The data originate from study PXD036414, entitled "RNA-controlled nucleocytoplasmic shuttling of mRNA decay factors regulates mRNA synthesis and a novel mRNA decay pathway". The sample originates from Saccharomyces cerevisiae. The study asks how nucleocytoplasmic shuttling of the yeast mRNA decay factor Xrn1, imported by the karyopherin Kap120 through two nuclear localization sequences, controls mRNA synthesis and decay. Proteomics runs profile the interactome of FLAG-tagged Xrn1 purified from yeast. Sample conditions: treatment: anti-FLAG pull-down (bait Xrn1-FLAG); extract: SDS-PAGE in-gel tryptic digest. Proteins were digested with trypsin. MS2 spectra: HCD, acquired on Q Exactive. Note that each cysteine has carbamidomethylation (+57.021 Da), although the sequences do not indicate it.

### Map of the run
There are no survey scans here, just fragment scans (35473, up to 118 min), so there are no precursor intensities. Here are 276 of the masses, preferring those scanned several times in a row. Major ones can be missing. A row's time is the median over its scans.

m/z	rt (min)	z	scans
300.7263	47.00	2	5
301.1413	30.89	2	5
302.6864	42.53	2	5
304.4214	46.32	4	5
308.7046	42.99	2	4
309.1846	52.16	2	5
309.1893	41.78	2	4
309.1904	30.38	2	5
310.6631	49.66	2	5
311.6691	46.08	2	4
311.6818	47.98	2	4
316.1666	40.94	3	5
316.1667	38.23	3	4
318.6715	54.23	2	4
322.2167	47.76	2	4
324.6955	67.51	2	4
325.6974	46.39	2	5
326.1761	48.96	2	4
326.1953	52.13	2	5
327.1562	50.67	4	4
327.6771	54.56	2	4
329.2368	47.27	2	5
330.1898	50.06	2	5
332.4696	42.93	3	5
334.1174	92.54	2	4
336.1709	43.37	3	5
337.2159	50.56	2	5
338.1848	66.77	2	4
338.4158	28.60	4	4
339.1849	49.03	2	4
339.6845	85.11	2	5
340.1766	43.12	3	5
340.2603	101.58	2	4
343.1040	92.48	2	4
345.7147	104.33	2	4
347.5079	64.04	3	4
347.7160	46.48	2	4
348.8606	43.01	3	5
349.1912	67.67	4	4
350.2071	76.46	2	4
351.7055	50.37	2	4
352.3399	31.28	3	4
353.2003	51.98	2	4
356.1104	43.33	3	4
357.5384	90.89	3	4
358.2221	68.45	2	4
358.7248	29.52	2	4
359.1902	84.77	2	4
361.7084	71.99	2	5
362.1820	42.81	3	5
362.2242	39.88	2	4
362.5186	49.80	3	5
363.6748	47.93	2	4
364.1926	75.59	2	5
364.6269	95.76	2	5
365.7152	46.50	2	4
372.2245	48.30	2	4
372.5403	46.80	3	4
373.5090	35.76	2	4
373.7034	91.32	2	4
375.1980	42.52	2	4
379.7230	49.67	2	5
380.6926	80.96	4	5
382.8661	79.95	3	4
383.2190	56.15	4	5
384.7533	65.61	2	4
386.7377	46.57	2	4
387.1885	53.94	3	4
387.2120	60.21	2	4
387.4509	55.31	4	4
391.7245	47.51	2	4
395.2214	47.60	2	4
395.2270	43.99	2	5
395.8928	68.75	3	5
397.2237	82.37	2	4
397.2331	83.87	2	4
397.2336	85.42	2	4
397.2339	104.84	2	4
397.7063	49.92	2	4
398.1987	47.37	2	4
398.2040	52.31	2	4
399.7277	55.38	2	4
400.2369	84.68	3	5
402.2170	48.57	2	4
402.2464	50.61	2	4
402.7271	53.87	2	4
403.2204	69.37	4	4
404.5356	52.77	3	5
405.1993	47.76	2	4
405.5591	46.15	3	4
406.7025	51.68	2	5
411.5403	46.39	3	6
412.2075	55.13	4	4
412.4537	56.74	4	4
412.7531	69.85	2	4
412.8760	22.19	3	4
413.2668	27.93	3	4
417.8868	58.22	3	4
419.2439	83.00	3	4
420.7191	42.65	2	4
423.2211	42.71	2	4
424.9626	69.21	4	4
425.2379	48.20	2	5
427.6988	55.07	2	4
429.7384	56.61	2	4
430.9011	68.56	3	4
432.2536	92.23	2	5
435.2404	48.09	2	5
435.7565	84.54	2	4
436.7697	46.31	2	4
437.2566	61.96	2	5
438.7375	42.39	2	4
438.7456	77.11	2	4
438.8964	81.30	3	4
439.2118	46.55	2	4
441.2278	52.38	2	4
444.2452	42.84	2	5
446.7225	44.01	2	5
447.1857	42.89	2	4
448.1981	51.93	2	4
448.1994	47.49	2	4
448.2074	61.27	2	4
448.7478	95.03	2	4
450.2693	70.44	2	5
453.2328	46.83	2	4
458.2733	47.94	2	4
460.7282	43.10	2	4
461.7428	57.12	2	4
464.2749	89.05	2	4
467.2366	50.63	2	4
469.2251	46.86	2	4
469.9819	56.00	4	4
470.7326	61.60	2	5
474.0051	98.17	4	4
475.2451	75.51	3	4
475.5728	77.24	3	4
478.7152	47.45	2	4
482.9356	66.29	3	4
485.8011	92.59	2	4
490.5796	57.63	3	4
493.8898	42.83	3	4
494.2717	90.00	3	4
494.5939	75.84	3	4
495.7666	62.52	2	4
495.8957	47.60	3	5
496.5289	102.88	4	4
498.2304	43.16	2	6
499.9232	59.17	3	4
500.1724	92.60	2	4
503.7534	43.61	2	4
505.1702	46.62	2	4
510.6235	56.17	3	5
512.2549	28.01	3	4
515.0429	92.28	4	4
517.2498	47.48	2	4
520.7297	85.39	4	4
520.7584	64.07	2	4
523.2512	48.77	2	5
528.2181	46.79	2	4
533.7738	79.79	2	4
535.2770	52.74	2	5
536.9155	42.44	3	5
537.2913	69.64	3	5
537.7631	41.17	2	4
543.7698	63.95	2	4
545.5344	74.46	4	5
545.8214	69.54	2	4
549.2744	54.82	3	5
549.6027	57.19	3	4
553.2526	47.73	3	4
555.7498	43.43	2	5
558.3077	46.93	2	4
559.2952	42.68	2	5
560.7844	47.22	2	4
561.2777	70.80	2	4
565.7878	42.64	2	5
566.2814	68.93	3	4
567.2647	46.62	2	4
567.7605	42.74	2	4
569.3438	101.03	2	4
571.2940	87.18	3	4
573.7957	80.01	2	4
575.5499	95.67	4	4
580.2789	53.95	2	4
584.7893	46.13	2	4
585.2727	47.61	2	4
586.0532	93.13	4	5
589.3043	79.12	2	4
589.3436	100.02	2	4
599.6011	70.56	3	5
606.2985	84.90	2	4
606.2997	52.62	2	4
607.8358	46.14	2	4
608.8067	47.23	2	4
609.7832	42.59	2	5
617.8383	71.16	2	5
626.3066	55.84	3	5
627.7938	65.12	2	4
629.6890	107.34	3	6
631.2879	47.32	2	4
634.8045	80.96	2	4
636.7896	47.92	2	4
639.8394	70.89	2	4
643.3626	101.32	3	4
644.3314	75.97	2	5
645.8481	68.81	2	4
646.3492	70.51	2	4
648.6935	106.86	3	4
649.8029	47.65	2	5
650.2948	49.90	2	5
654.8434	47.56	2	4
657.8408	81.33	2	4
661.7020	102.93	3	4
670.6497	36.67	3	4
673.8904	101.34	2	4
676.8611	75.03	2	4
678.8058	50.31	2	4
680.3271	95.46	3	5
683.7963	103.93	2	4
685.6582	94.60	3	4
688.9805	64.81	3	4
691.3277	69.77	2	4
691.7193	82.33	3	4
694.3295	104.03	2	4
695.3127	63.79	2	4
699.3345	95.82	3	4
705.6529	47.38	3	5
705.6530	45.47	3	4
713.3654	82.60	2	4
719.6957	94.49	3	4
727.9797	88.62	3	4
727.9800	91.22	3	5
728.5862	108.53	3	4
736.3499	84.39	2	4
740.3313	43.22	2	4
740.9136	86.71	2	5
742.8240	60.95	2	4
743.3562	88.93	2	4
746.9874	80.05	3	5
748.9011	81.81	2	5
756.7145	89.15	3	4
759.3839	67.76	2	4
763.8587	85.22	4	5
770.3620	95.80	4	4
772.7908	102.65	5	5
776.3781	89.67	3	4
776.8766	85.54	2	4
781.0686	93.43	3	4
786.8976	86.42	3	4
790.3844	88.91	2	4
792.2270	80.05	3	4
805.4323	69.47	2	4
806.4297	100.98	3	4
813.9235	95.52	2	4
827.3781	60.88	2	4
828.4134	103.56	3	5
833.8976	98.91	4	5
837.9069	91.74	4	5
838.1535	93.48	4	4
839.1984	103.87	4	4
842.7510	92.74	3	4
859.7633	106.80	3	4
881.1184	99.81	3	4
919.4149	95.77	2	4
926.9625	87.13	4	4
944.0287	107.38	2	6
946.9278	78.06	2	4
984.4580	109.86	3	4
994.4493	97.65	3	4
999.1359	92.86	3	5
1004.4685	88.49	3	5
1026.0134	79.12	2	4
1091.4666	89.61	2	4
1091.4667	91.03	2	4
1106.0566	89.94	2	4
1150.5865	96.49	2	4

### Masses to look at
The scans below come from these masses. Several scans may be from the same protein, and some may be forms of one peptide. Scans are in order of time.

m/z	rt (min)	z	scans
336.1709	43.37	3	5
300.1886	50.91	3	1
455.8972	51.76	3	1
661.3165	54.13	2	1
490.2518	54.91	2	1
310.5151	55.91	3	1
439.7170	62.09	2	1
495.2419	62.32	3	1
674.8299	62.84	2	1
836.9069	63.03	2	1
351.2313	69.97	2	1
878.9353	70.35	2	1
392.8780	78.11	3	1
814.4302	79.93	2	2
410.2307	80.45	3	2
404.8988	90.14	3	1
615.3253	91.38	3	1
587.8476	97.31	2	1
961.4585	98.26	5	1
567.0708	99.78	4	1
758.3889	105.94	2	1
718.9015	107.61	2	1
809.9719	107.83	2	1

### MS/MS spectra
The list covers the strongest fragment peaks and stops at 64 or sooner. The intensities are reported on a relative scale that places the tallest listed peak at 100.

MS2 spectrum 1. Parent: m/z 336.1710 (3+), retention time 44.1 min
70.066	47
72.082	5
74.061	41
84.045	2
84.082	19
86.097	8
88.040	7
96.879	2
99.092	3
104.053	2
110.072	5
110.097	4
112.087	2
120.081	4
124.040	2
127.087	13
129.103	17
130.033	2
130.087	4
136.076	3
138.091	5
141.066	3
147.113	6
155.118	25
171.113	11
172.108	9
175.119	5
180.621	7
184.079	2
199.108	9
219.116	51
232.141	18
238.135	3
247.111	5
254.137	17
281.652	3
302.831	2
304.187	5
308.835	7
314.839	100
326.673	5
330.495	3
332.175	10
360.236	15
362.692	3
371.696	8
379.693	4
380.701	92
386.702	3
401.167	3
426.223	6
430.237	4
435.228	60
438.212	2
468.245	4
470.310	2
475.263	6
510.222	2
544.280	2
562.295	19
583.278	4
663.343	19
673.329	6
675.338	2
Candidate sequences:
  M[+15.9949]VPTSDKGR, 99%
Protein: Elongation factor 2 (EFT1, P32324)
Peak labels:
ion	m/z
p-CH4SO+++	314.84
y7++	380.70
a2	219.12
imm. P	70.07
imm. T	74.06
y5	562.30
imm. K-NH3	84.08
y6	663.34
y2	232.14
y7+++	254.14
y3	360.24
int. PT-CO	171.11
y6++	332.18
y3-NH3++	172.11
int. PT	199.11
y7-H2O++	371.70
imm. D	88.04
y3++	180.62
y4	475.26
b2	247.11
y1	175.12
imm. V	72.08
b5-CH4SO	468.25
y8++	430.24
y5++	281.65
y4++	238.14
p-NH3+++	330.50
int. PTSD	401.17
imm. M	104.05
imm. R-NH3	112.09
y5-H2O	544.28

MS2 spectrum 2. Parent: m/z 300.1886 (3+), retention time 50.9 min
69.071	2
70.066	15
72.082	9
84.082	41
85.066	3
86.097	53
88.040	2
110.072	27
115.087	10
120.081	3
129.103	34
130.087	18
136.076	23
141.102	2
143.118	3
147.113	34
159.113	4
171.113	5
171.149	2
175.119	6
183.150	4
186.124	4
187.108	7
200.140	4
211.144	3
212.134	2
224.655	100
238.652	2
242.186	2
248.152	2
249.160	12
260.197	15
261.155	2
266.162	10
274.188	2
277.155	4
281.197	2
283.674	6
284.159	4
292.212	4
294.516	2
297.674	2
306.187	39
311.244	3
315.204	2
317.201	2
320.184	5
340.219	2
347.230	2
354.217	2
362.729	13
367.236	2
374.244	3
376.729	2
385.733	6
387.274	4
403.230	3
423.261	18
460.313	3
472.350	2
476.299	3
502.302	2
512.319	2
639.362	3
Candidate sequences:
  HKPIYLK, 95%
Protein: Protein KRI1 (KRI1, P42846)
Peak labels:
ion	m/z
imm. L/I	86.10
imm. K-NH3	84.08
y1-H2O	129.10
y1	147.11
imm. H	110.07
imm. Y	136.08
y1-NH3	130.09
y3	423.26
y2	260.20
imm. P	70.07
b2	266.16
b5++	320.18
b4	476.30
b5	639.36
b2-H2O	248.15
y3++	212.13
int. KPIY	502.30
y5++	317.20
b4++	238.65
p-NH3+++	294.52
y2-H2O	242.19
b6++	376.73

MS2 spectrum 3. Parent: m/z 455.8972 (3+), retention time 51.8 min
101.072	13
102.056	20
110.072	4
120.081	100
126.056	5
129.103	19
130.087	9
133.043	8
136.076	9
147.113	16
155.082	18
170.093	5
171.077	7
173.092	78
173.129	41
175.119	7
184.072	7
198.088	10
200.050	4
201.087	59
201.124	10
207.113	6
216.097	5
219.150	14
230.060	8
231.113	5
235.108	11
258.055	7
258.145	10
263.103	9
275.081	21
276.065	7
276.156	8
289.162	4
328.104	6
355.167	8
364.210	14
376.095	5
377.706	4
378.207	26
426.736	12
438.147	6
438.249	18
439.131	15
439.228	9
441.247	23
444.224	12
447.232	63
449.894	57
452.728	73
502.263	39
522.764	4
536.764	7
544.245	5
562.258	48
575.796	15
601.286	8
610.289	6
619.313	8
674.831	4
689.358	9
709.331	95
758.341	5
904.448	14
Candidate sequences:
  QSFVSQQREEK, 99%
Protein: Protein KRI1 (KRI1, P42846)
Peak labels:
ion	m/z
imm. F	120.08
y7++	452.73
p-H2O+++	449.89
y8++	502.26
imm. E	102.06
y1-H2O	129.10
y1	147.11
y9++	575.80
y7	904.45
a1	101.07
b4-H2O	444.22
y2-H2O	258.15
b2-H2O	198.09
y1-NH3	130.09
y5	689.36
b10-H2O++	601.29
y2	276.16
y10++	619.31
b9-H2O++	536.76
b10++	610.29
b2	216.10

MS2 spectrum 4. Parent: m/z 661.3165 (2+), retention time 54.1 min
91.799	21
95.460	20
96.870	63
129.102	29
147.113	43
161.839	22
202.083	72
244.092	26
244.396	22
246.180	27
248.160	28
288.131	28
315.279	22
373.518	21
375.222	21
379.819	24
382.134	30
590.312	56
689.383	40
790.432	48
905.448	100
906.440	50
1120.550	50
Candidate sequences:
  SNSQDTVTNEVK, 99%
Protein: Membrane-anchored lipid-binding protein LAM6 (LAM6, Q08001)
Peak labels:
ion	m/z
y8	905.45
b2	202.08
y5	590.31
y10	1120.55
y7	790.43
y1	147.11
y6	689.38
y1-H2O	129.10
y2	246.18
int. QD	244.09
y3	375.22

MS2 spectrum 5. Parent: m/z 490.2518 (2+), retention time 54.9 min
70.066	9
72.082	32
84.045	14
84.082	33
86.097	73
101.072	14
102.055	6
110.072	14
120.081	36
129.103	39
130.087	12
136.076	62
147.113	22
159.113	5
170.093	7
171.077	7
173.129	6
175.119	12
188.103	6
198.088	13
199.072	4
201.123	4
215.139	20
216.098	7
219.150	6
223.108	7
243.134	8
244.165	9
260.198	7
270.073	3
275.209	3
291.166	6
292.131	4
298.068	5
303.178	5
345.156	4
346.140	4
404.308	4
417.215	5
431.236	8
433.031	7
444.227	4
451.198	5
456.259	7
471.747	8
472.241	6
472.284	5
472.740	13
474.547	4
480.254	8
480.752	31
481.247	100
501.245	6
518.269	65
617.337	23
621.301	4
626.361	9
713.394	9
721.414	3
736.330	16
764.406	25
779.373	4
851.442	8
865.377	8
Relative to scan 3, this peptide measures about 386.18 Da lighter. The peaks in common include that scan's b2. Moved by the same mass: scan 3's y5 to 303.18 (y2 here), y7 to 518.27 (y4 here).
Candidate sequences:
  QSFVSQQR, 99%
Protein: Protein KRI1 (KRI1, P42846)
Peak labels:
ion	m/z
p-H2O++	481.25
y4	518.27
imm. F	120.08
imm. V	72.08
y6	764.41
y5	617.34
imm. Q-NH3	84.05
a1	101.07
b2-H2O	198.09
y1	175.12
y7	851.44
y3	431.24
b2	216.10
y4-NH3	501.25
a2	188.10
y2	303.18
y7-H2O++	417.22
b3-H2O	345.16
b2-NH3	199.07
b3-NH3	346.14
b4-H2O	444.23

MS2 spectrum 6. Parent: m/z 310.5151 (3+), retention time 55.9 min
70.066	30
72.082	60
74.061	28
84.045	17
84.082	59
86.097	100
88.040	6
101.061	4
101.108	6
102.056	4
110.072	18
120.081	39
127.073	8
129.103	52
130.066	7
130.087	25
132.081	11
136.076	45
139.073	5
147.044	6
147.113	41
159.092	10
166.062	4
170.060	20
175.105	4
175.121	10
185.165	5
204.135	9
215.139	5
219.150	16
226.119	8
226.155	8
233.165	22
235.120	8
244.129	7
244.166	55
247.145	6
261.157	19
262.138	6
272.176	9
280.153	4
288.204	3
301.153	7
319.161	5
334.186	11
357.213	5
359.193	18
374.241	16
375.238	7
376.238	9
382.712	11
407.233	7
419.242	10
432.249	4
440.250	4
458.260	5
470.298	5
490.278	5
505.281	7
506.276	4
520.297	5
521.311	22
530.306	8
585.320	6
Candidate sequences:
  TDKLLDPK, 95%
Protein: Protein KRI1 (KRI1, P42846)
Peak labels:
ion	m/z
imm. L/I	86.10
imm. K-NH3	84.08
y2	244.17
y1-H2O	129.10
y1	147.11
imm. P	70.07
y1++	74.06
y1-NH3	130.09
y3	359.19
y2-H2O	226.16
imm. D	88.04
imm. K	101.11
int. DKL	357.21
b4	458.26
int. DKLL	470.30
b4-H2O	440.25

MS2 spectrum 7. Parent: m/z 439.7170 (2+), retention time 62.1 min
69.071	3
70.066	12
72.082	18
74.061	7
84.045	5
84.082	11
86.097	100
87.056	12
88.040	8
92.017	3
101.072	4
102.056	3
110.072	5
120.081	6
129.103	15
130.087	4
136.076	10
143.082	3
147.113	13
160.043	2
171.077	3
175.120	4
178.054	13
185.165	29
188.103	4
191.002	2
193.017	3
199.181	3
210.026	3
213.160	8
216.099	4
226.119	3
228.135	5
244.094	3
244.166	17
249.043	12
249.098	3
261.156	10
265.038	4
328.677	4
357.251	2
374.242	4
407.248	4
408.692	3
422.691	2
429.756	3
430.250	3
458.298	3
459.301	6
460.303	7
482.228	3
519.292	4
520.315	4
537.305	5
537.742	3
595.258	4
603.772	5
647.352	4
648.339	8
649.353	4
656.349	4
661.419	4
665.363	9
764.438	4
Candidate sequences:
  NDEYLPK, 98%
Protein: Protein MSN5 (MSN5, P52918)
Peak labels:
ion	m/z
imm. L/I	86.10
y2	244.17
y1-H2O	129.10
y1	147.11
a1	87.06
imm. P	70.07
imm. K-NH3	84.08
imm. Y	136.08
imm. D	88.04
imm. E-H2O	84.05
y1-NH3	130.09
y5	649.35
y4	520.32
imm. E	102.06
y3	357.25

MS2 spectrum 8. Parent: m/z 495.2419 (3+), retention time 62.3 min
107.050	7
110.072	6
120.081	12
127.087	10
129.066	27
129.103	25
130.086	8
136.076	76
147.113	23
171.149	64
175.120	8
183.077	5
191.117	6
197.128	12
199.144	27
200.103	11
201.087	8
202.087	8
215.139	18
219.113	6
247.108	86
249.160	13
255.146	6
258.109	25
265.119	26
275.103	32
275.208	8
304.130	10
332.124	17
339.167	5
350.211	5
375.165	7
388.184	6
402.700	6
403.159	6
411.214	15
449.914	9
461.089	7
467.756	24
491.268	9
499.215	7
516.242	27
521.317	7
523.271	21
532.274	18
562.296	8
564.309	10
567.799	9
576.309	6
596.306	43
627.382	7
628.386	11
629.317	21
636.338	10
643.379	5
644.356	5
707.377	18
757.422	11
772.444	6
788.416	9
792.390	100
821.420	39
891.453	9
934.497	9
Candidate sequences:
  EYGAEINADM[+15.9949]VKK, 99%
Protein: Protein KRI1 (KRI1, P42846)
Peak labels:
ion	m/z
imm. Y	136.08
y11++	596.31
y7	821.42
b2-H2O	275.10
a2	265.12
int. GAE	258.11
y1-H2O	129.10
y8++	467.76
y1	147.11
y9-H2O++	523.27
y6	707.38
y9++	532.27
b3-H2O	332.12
y7++	411.21
y7-CH4SO	757.42
y5	636.34
y11-CH4SO++	564.31
y8	934.50
y10++	567.80
y2	275.21
y1-NH3	130.09
y4	521.32
y7-NH3++	402.70
b4-H2O	403.16
y6-CH4SO	643.38

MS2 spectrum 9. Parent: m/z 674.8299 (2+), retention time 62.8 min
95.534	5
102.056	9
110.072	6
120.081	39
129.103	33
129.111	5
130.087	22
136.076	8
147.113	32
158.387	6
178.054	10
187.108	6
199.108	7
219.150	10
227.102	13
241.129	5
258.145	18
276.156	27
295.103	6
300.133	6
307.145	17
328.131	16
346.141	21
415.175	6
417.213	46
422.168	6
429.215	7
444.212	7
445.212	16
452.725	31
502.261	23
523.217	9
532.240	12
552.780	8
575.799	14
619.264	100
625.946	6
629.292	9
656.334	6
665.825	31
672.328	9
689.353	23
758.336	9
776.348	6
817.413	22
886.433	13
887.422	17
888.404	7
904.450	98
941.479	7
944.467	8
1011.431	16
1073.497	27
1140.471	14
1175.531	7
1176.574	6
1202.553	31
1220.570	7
Compared with scan 3, the neutral mass is about 17.02 Da lighter. The peaks in common include scan 3's y1, y2, y5, y7, y7++, y8++ and y9++.
Candidate sequences:
  [-17.0265]-QSFVSQQREEK, 99%
Protein: Protein KRI1 (KRI1, P42846)
Peak labels:
ion	m/z
y7	904.45
a4	417.21
imm. F	120.08
y1-H2O	129.10
y1	147.11
b10	1202.55
p-H2O++	665.83
y7++	452.73
b9	1073.50
y2	276.16
y5	689.35
y8++	502.26
y1-NH3	130.09
y6	817.41
b3	346.14
y2-H2O	258.15
y7-NH3	887.42
b3-H2O	328.13
b4	445.21
y9++	575.80
y7-H2O	886.43
b5	532.24
y5-NH3	672.33
imm. E	102.06
b8	944.47
y10-NH3	1220.57
y7-NH3++	444.21
int. VS	187.11

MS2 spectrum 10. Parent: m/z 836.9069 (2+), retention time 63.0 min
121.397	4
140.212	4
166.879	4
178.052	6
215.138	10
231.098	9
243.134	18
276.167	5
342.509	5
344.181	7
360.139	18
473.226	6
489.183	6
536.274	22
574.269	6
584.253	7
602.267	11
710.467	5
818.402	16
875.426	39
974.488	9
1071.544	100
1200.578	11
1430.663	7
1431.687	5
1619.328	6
Candidate sequences:
  IETEEPVGPSTGAETR, 99%
Protein: Inner nuclear membrane protein HEH2 (HEH2, Q03281)
Peak labels:
ion	m/z
y11	1071.54
y9	875.43
y11++	536.27
b2	243.13
int. ETE	360.14
y8	818.40
y12	1200.58
b5	602.27
a2	215.14
int. ET	231.10
y10	974.49
b5-H2O	584.25
y14	1430.66
b3	344.18
int. ETEE	489.18
a5	574.27
b4	473.23
y2	276.17

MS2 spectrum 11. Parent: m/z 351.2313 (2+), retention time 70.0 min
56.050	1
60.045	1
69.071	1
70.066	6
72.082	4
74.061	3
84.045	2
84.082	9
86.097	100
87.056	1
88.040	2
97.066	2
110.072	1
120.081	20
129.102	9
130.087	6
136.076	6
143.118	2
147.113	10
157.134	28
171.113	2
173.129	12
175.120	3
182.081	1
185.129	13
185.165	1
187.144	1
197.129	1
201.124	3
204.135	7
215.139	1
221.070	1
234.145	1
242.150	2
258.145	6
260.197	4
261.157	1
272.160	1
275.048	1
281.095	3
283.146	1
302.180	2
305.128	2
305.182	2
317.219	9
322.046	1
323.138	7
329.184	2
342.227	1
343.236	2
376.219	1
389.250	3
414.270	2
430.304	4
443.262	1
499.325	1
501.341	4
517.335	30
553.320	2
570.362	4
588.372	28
Candidate sequences:
  LASLGLK, 99%
Protein: Ribosome biogenesis protein NSA1 (NSA1, P53136)
Peak labels:
ion	m/z
imm. L/I	86.10
y5	517.34
y6	588.37
a2	157.13
b2	185.13
int. SL-CO	173.13
y1	147.11
y1-H2O	129.10
y3	317.22
imm. K-NH3	84.08
int. SLG	258.15
y1-NH3	130.09
y2	260.20
y4	430.30
y6-H2O	570.36
int. SL	201.12
int. ASLG	329.18
int. LG-CO	143.12
int. LG	171.11
imm. S	60.05
p-H2O++	342.23
b3	272.16
y5-H2O	499.33

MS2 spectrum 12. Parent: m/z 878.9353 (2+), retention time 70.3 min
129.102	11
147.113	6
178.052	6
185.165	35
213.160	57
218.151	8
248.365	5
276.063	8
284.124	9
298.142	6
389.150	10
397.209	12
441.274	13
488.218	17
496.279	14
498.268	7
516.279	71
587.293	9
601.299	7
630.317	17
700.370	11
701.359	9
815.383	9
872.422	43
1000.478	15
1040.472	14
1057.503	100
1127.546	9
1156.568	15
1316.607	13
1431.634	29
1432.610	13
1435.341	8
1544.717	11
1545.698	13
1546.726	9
Candidate sequences:
  IVIDCVGQGNANPNSAK, 99%
Protein: Protein MSN5 (MSN5, P52918)
Peak labels:
ion	m/z
y11	1057.50
y5	516.28
b2	213.16
y9	872.42
a2	185.17
y14	1431.63
y6	630.32
int. VIDC	488.22
y12	1156.57
y10	1000.48
y11-NH3	1040.47
b4	441.27
y13	1316.61
b6	700.37
y15	1544.72
y1-H2O	129.10
int. IDC	389.15
b11	1127.55
y7	701.36
int. DC	276.06
y2	218.15
b5	601.30
y5-H2O	498.27
y1	147.11

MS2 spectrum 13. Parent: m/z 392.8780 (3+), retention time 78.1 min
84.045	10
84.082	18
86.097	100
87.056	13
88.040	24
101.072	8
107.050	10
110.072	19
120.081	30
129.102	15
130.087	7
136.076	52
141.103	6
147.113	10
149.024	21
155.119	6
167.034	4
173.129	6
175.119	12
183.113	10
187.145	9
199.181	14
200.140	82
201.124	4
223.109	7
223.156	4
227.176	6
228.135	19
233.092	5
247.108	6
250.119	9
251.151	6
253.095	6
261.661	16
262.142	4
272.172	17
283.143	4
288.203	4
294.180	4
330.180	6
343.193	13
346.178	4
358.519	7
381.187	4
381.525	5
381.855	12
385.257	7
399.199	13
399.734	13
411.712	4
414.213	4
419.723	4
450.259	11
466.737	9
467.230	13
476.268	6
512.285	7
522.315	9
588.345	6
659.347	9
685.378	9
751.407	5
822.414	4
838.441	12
Candidate sequences:
  NYTLYHIPR, 99%
Protein: RNA-binding protein RMD9, mitochondrial (RMD9, P53140)
Peak labels:
ion	m/z
imm. L/I	86.10
imm. Y	136.08
imm. H	110.07
y2	272.17
y4++	261.66
y6++	399.73
a1	87.06
y5++	343.19
y1	175.12
y7++	450.26
y4	522.32
a2	250.12
y5	685.38
y3	385.26
int. LYH	414.21
Looks chimeric with: NLQYFIHDK, charge 3, m/z 393.21; its peaks: y1 147.11, b2 228.14, y2 262.14, y3 399.20, y4 512.29, y5 659.35, y6 822.41

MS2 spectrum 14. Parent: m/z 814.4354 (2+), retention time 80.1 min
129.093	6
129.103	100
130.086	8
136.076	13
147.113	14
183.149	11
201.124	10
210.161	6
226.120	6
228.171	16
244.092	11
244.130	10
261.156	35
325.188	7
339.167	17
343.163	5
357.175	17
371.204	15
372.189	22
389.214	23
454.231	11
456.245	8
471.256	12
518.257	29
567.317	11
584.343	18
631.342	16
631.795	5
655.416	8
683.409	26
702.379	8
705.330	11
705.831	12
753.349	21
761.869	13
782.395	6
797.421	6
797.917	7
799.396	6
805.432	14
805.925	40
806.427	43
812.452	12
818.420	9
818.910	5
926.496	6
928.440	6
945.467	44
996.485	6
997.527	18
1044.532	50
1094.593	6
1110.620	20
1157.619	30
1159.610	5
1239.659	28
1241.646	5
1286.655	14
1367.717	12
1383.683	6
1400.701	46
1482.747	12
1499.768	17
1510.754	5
Candidate sequences:
  KVNELVENALEQNK, 99%
Protein: Protein KRI1 (KRI1, P42846)
Peak labels:
ion	m/z
y1-H2O	129.10
y9	1044.53
y12	1400.70
y8	945.47
p-NH3++ isotope	806.43
p-NH3++	805.93
y2	261.16
y10	1157.62
y4	518.26
b11	1239.66
b6	683.41
y3	389.21
y3-NH3	372.19
b10	1110.62
b9	997.53
b5	584.34
y13	1499.77
int. NEL	357.18
int. NEL-H2O	339.17
y5	631.34
b2	228.17
y3-H2O	371.20
y11	1286.66
p-H2O++	805.43
y1	147.11
b7	812.45
b4	471.26
y13-NH3	1482.75
b12	1367.72
b4-NH3	454.23
b5-NH3	567.32
int. NE	244.09
y2-NH3	244.13
int. VNEL	456.25
y6	702.38
y1-NH3	130.09
a6	655.42
b3-NH3	325.19
b8	926.50
y12-NH3	1383.68
y7-NH3	799.40
y8-NH3	928.44
b2-H2O	210.16
int. VNE	343.16

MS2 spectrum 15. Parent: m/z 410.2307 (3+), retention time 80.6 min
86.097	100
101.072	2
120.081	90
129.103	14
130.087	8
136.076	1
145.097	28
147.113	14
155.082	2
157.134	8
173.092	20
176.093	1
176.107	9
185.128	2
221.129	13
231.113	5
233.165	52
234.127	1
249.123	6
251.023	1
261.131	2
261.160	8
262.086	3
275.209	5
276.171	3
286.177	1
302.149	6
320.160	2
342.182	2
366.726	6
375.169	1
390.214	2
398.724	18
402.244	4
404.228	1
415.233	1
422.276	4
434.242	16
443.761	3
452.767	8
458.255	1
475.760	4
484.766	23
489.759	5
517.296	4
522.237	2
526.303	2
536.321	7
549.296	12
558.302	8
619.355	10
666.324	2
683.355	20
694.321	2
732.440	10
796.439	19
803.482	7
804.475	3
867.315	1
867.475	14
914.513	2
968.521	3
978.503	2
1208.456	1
Candidate sequences:
  LFTAIM[+15.9949]NFKK, 99%
Protein: Elongation factor 2 (EFT1, P32324)
Peak labels:
ion	m/z
imm. L/I	86.10
imm. F	120.08
a2	233.17
int. TA-CO	145.10
y8++	484.77
int. TA	173.09
y5	683.36
y6	796.44
y6++	398.72
y7++	434.24
y7	867.48
y1	147.11
y1-H2O	129.10
int. FT-CO	221.13
y9-H2O++	549.30
y5-CH4SO	619.36
y6-CH4SO	732.44
y8-CH4SO++	452.77
y1-NH3	130.09
b2	261.16
int. AI-CO	157.13
y9++	558.30
y4	536.32
y7-CH4SO	803.48
int. FT	249.12
int. FTA-H2O	302.15
y6-CH4SO++	366.73
int. FT-H2O	231.11
y2	275.21
y7-CH4SO++	402.24
y8-H2O++	475.76
y3	422.28
y8	968.52
int. M[+15.9949]N	262.09
int. FK	276.17
y5-NH3	666.32
y6-NH3++	390.21
y9-CH4SO++	526.30
int. FTA	320.16
y5++	342.18
int. AI	185.13
int. TA-H2O	155.08
int. IM[+15.9949]NF	522.24
int. TAI	286.18
int. IM[+15.9949]N	375.17
b4-H2O	415.23
p-H2O+++	404.23

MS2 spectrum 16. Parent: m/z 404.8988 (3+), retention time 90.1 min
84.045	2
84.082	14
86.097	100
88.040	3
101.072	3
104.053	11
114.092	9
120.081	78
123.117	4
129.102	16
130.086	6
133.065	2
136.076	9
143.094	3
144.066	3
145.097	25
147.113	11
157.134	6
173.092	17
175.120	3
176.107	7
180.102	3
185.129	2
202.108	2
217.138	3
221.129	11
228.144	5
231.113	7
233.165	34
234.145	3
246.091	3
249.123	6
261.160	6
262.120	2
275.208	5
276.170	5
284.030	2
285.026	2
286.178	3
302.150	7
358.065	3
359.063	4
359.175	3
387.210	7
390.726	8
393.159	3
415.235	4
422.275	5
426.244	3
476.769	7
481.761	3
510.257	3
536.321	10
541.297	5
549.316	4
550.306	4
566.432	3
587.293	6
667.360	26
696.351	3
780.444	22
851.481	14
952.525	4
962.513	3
Against scan 15, the neutral mass is about 16.00 Da lighter. Shared peaks include scan 15's b2, y1, y2, y3 and y4. Moved by the same mass, divided by the ion's charge: that scan's y5 to 667.36, y6 to 780.44, y6++ to 390.73, y7 to 851.48, y7++ to 426.24.
Candidate sequences:
  LFTAIMNFKK, 99%
Protein: Elongation factor 2 (EFT1, P32324)
Peak labels:
ion	m/z
imm. L/I	86.10
imm. F	120.08
a2	233.17
y5	667.36
int. TA-CO	145.10
y6	780.44
int. TA	173.09
y1-H2O	129.10
y7	851.48
imm. K-NH3	84.08
int. FT-CO	221.13
imm. M	104.05
y1	147.11
y4	536.32
y6++	390.73
y8++	476.77
int. FT-H2O	231.11
y1-NH3	130.09
int. AI-CO	157.13
int. FT	249.12
b2	261.16
y2	275.21
y9-H2O++	541.30
int. FK	276.17
y3	422.28
y9++	550.31
y8	952.53
b4-H2O	415.24
int. MNF	393.16
int. MN	246.09
int. TAI	286.18
y7++	426.24
int. IMN	359.18
int. AI	185.13
int. NF	262.12

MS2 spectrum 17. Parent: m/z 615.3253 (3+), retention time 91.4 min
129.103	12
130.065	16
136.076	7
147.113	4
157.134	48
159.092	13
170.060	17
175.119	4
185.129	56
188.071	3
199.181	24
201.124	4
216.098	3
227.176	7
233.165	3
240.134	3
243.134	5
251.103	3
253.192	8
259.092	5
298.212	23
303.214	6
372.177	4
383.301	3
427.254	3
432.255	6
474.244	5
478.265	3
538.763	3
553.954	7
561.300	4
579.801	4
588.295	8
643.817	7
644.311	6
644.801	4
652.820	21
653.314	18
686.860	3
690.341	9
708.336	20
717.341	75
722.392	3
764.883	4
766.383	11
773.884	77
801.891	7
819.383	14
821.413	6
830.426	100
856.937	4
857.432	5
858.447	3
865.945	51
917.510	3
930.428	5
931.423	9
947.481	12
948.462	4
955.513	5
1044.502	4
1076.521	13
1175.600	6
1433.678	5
Candidate sequences:
  LALIEEVEKEEEERK, 99%
Protein: Protein KRI1 (KRI1, P42846)
Peak labels:
ion	m/z
y13++	830.43
y12++	773.88
y11++	717.34
b2	185.13
y14++	865.95
a2	157.13
int. LI-CO	199.18
b3	298.21
y10++	652.82
y11-H2O++	708.34
y6	819.38
y8	1076.52
y1-H2O	129.10
y7	947.48
y5	690.34
y9++	588.30
y10-H2O++	643.82
int. LI	227.18
y13+++	553.95
y9	1175.60
y3	432.26
y10-NH3++	644.31
y13-H2O++	821.41
y2	303.21
y14-NH3++	857.43
y11	1433.68
int. EE	259.09
int. IE	243.13
y7++	474.24
y12-H2O++	764.88
y1	147.11
int. IEE	372.18
y4	561.30
y14-H2O++	856.94
y8++	538.76
int. ALIE	427.25

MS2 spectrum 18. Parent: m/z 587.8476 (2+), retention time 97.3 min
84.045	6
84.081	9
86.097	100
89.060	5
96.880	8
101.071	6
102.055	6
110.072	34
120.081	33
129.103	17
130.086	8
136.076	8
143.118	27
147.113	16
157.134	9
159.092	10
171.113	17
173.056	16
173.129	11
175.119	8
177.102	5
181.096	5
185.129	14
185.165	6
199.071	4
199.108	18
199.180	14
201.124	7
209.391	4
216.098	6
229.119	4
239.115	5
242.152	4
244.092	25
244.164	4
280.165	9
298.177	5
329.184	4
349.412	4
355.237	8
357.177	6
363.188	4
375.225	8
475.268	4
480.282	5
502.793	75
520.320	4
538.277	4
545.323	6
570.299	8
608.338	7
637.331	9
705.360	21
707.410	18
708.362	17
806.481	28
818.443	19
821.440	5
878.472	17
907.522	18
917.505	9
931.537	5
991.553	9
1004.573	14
Candidate sequences:
  GLPTVVQSFVK, 99%
Protein: Protein MSN5 (MSN5, P52918)
Peak labels:
ion	m/z
imm. L/I	86.10
y9++	502.79
imm. F	120.08
y7	806.48
a2	143.12
y8	907.52
int. PT	199.11
y6	707.41
y1-H2O	129.10
b2	171.11
y1	147.11
y9	1004.57
int. TV-CO	173.13
imm. K-NH3	84.08
int. PTV-H2O	280.17
y1-NH3	130.09
int. TV	201.12
y5	608.34
imm. Q	101.07
int. QS	216.10
imm. Q-NH3	84.05
int. PTV	298.18
y4	480.28
int. PT-H2O	181.10

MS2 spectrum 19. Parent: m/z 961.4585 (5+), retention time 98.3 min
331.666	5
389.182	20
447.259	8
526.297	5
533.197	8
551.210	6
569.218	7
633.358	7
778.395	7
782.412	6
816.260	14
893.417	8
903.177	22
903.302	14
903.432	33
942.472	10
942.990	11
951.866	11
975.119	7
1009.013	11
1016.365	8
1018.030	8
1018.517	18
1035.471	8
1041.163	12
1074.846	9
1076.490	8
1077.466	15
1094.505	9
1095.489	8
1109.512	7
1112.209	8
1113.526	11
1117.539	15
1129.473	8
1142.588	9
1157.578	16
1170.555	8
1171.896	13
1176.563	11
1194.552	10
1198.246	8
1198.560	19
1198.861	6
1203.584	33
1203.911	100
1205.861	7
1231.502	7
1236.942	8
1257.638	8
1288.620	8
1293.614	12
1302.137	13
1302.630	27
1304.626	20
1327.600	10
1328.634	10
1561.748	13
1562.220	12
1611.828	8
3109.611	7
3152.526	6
Candidate sequences: unassigned

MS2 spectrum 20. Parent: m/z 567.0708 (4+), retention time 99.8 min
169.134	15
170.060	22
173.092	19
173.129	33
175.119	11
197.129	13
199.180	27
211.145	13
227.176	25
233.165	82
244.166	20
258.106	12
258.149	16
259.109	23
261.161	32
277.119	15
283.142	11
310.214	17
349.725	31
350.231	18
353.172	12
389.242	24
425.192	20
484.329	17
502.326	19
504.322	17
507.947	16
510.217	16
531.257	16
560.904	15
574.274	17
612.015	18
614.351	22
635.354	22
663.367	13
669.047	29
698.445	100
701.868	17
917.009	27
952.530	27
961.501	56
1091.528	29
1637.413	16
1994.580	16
Against scan 15, the neutral mass is about 1036.58 Da heavier. The peaks in common include that scan's b2. Shifted by that mass, divided by the ion's charge: that scan's y6++ to 917.01 (y15++ here), y7++ to 952.53 (y16++ here).
Candidate sequences:
  LFTAIM[+15.9949]NFKKDEIPVLLEK, 90%
Protein: Elongation factor 2 (EFT1, P32324)
Peak labels:
ion	m/z
y6	698.45
a2	233.17
b2	261.16
y6++	349.73
y17+++	669.05
y16++	952.53
y15++	917.01
y3	389.24
y16+++	635.35
y4	502.33
int. IPV	310.21
y2-H2O	258.15

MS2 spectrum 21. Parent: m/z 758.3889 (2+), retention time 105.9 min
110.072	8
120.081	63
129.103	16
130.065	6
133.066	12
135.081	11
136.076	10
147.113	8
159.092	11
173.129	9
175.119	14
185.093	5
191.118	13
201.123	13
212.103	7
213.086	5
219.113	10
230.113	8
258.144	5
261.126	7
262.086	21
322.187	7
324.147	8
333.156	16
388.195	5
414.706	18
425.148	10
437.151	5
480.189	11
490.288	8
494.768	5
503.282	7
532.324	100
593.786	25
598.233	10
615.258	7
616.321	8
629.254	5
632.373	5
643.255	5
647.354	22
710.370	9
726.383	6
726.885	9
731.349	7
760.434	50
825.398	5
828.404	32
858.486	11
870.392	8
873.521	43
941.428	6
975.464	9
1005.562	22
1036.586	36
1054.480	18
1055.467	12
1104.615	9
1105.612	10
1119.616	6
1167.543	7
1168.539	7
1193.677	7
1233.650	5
Candidate sequences:
  AFNM[+31.9898]FILDPIFR, 90%
Protein: Elongation factor 2 (EFT1, P32324)
Peak labels:
ion	m/z
y4	532.32
imm. F	120.08
y6	760.43
y7	873.52
y5	647.35
b3	333.16
y1	175.12
a2	191.12
int. FNM[+31.9898]	425.15
b2	219.11
y2	322.19
a5	615.26
b5	643.26

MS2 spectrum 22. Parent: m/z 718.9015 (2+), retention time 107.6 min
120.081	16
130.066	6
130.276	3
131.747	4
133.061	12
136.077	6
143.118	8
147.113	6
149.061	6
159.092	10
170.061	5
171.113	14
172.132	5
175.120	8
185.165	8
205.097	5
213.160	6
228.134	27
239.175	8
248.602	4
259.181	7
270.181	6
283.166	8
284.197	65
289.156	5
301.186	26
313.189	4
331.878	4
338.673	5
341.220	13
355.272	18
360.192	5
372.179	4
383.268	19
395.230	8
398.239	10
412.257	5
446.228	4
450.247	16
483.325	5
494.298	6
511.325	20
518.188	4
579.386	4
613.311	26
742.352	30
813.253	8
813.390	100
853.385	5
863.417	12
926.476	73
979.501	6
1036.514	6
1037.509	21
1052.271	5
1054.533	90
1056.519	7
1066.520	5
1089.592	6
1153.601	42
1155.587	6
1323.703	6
Candidate sequences:
  LGIVQIAEYFQR, 99%
Protein: Protein MSN5 (MSN5, P52918)
Peak labels:
ion	m/z
y6	813.39
y8	1054.53
y7	926.48
b3	284.20
y9	1153.60
y5	742.35
int. VQ	228.13
y4	613.31
y8-NH3	1037.51
b5	511.33
b4	383.27
a4	355.27
y3	450.25
imm. F	120.08
b2	171.11
int. IVQ	341.22
int. GIVQ	398.24
y1	175.12
int. IV-CO	185.17
a2	143.12
y8-H2O	1036.51
int. IV	213.16
int. GIV	270.18
b5-NH3	494.30
y11	1323.70
imm. Y	136.08
int. VQIA	412.26
int. QIA	313.19

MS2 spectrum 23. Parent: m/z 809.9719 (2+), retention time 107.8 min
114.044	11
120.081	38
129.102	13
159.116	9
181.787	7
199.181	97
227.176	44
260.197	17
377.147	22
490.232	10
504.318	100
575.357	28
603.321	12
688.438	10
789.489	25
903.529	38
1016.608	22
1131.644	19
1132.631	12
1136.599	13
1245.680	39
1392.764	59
Candidate sequences:
  IIFNDLNTLAPFLK, 90%
Protein: Protein MSN5 (MSN5, P52918)
Peak labels:
ion	m/z
y4	504.32
a2	199.18
y12	1392.76
b2	227.18
y11	1245.68
y8	903.53
imm. F	120.08
y5	575.36
y7	789.49
int. FND	377.15
y9	1016.61
y10	1131.64
y2	260.20
y1-H2O	129.10
b5	603.32
int. IFND	490.23
y6	688.44

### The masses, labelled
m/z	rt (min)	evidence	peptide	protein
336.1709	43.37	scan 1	M[+15.9949]VPTSDKGR	EFT1
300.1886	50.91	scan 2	HKPIYLK	KRI1
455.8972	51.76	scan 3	QSFVSQQREEK	KRI1
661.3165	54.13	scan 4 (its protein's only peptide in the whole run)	SNSQDTVTNEVK	LAM6 (rests on one peptide)
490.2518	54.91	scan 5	QSFVSQQR	KRI1
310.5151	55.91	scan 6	TDKLLDPK	KRI1
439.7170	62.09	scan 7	NDEYLPK	MSN5
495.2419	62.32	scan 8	EYGAEINADM[+15.9949]VKK	KRI1
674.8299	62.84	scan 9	[-17.0265]-QSFVSQQREEK	KRI1
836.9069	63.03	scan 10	IETEEPVGPSTGAETR	HEH2
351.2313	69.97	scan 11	LASLGLK	NSA1
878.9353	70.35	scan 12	IVIDCVGQGNANPNSAK	MSN5
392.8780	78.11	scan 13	NYTLYHIPR	RMD9
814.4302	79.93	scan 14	KVNELVENALEQNK	KRI1
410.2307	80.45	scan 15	LFTAIM[+15.9949]NFKK	EFT1
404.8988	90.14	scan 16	LFTAIMNFKK	EFT1
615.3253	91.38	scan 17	LALIEEVEKEEEERK	KRI1
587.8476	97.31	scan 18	GLPTVVQSFVK	MSN5
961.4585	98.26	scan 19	unassigned	-
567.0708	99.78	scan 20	LFTAIM[+15.9949]NFKKDEIPVLLEK	EFT1
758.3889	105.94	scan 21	AFNM[+31.9898]FILDPIFR	EFT1
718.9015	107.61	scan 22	LGIVQIAEYFQR	MSN5
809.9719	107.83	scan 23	IIFNDLNTLAPFLK	MSN5

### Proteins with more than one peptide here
- Scans 1, 15, 16, 20 and 21: 4 peptides of Elongation factor 2 (EFT1, P32324). These scans cover residues 272-302 and 385-393 of its 842 residues.
- Scans 2, 3, 5, 6, 8, 9, 14 and 17: 7 peptides of Protein KRI1 (KRI1, P42846). These scans cover residues 92-99, 120-126, 155-165, 334-346 and 439-467 of its 591 residues.
- Scans 7, 12, 18, 22 and 23: 5 peptides of Protein MSN5 (MSN5, P52918). These scans cover residues 394-400, 707-718, 809-819, 997-1013 and 1026-1039 of its 1224 residues.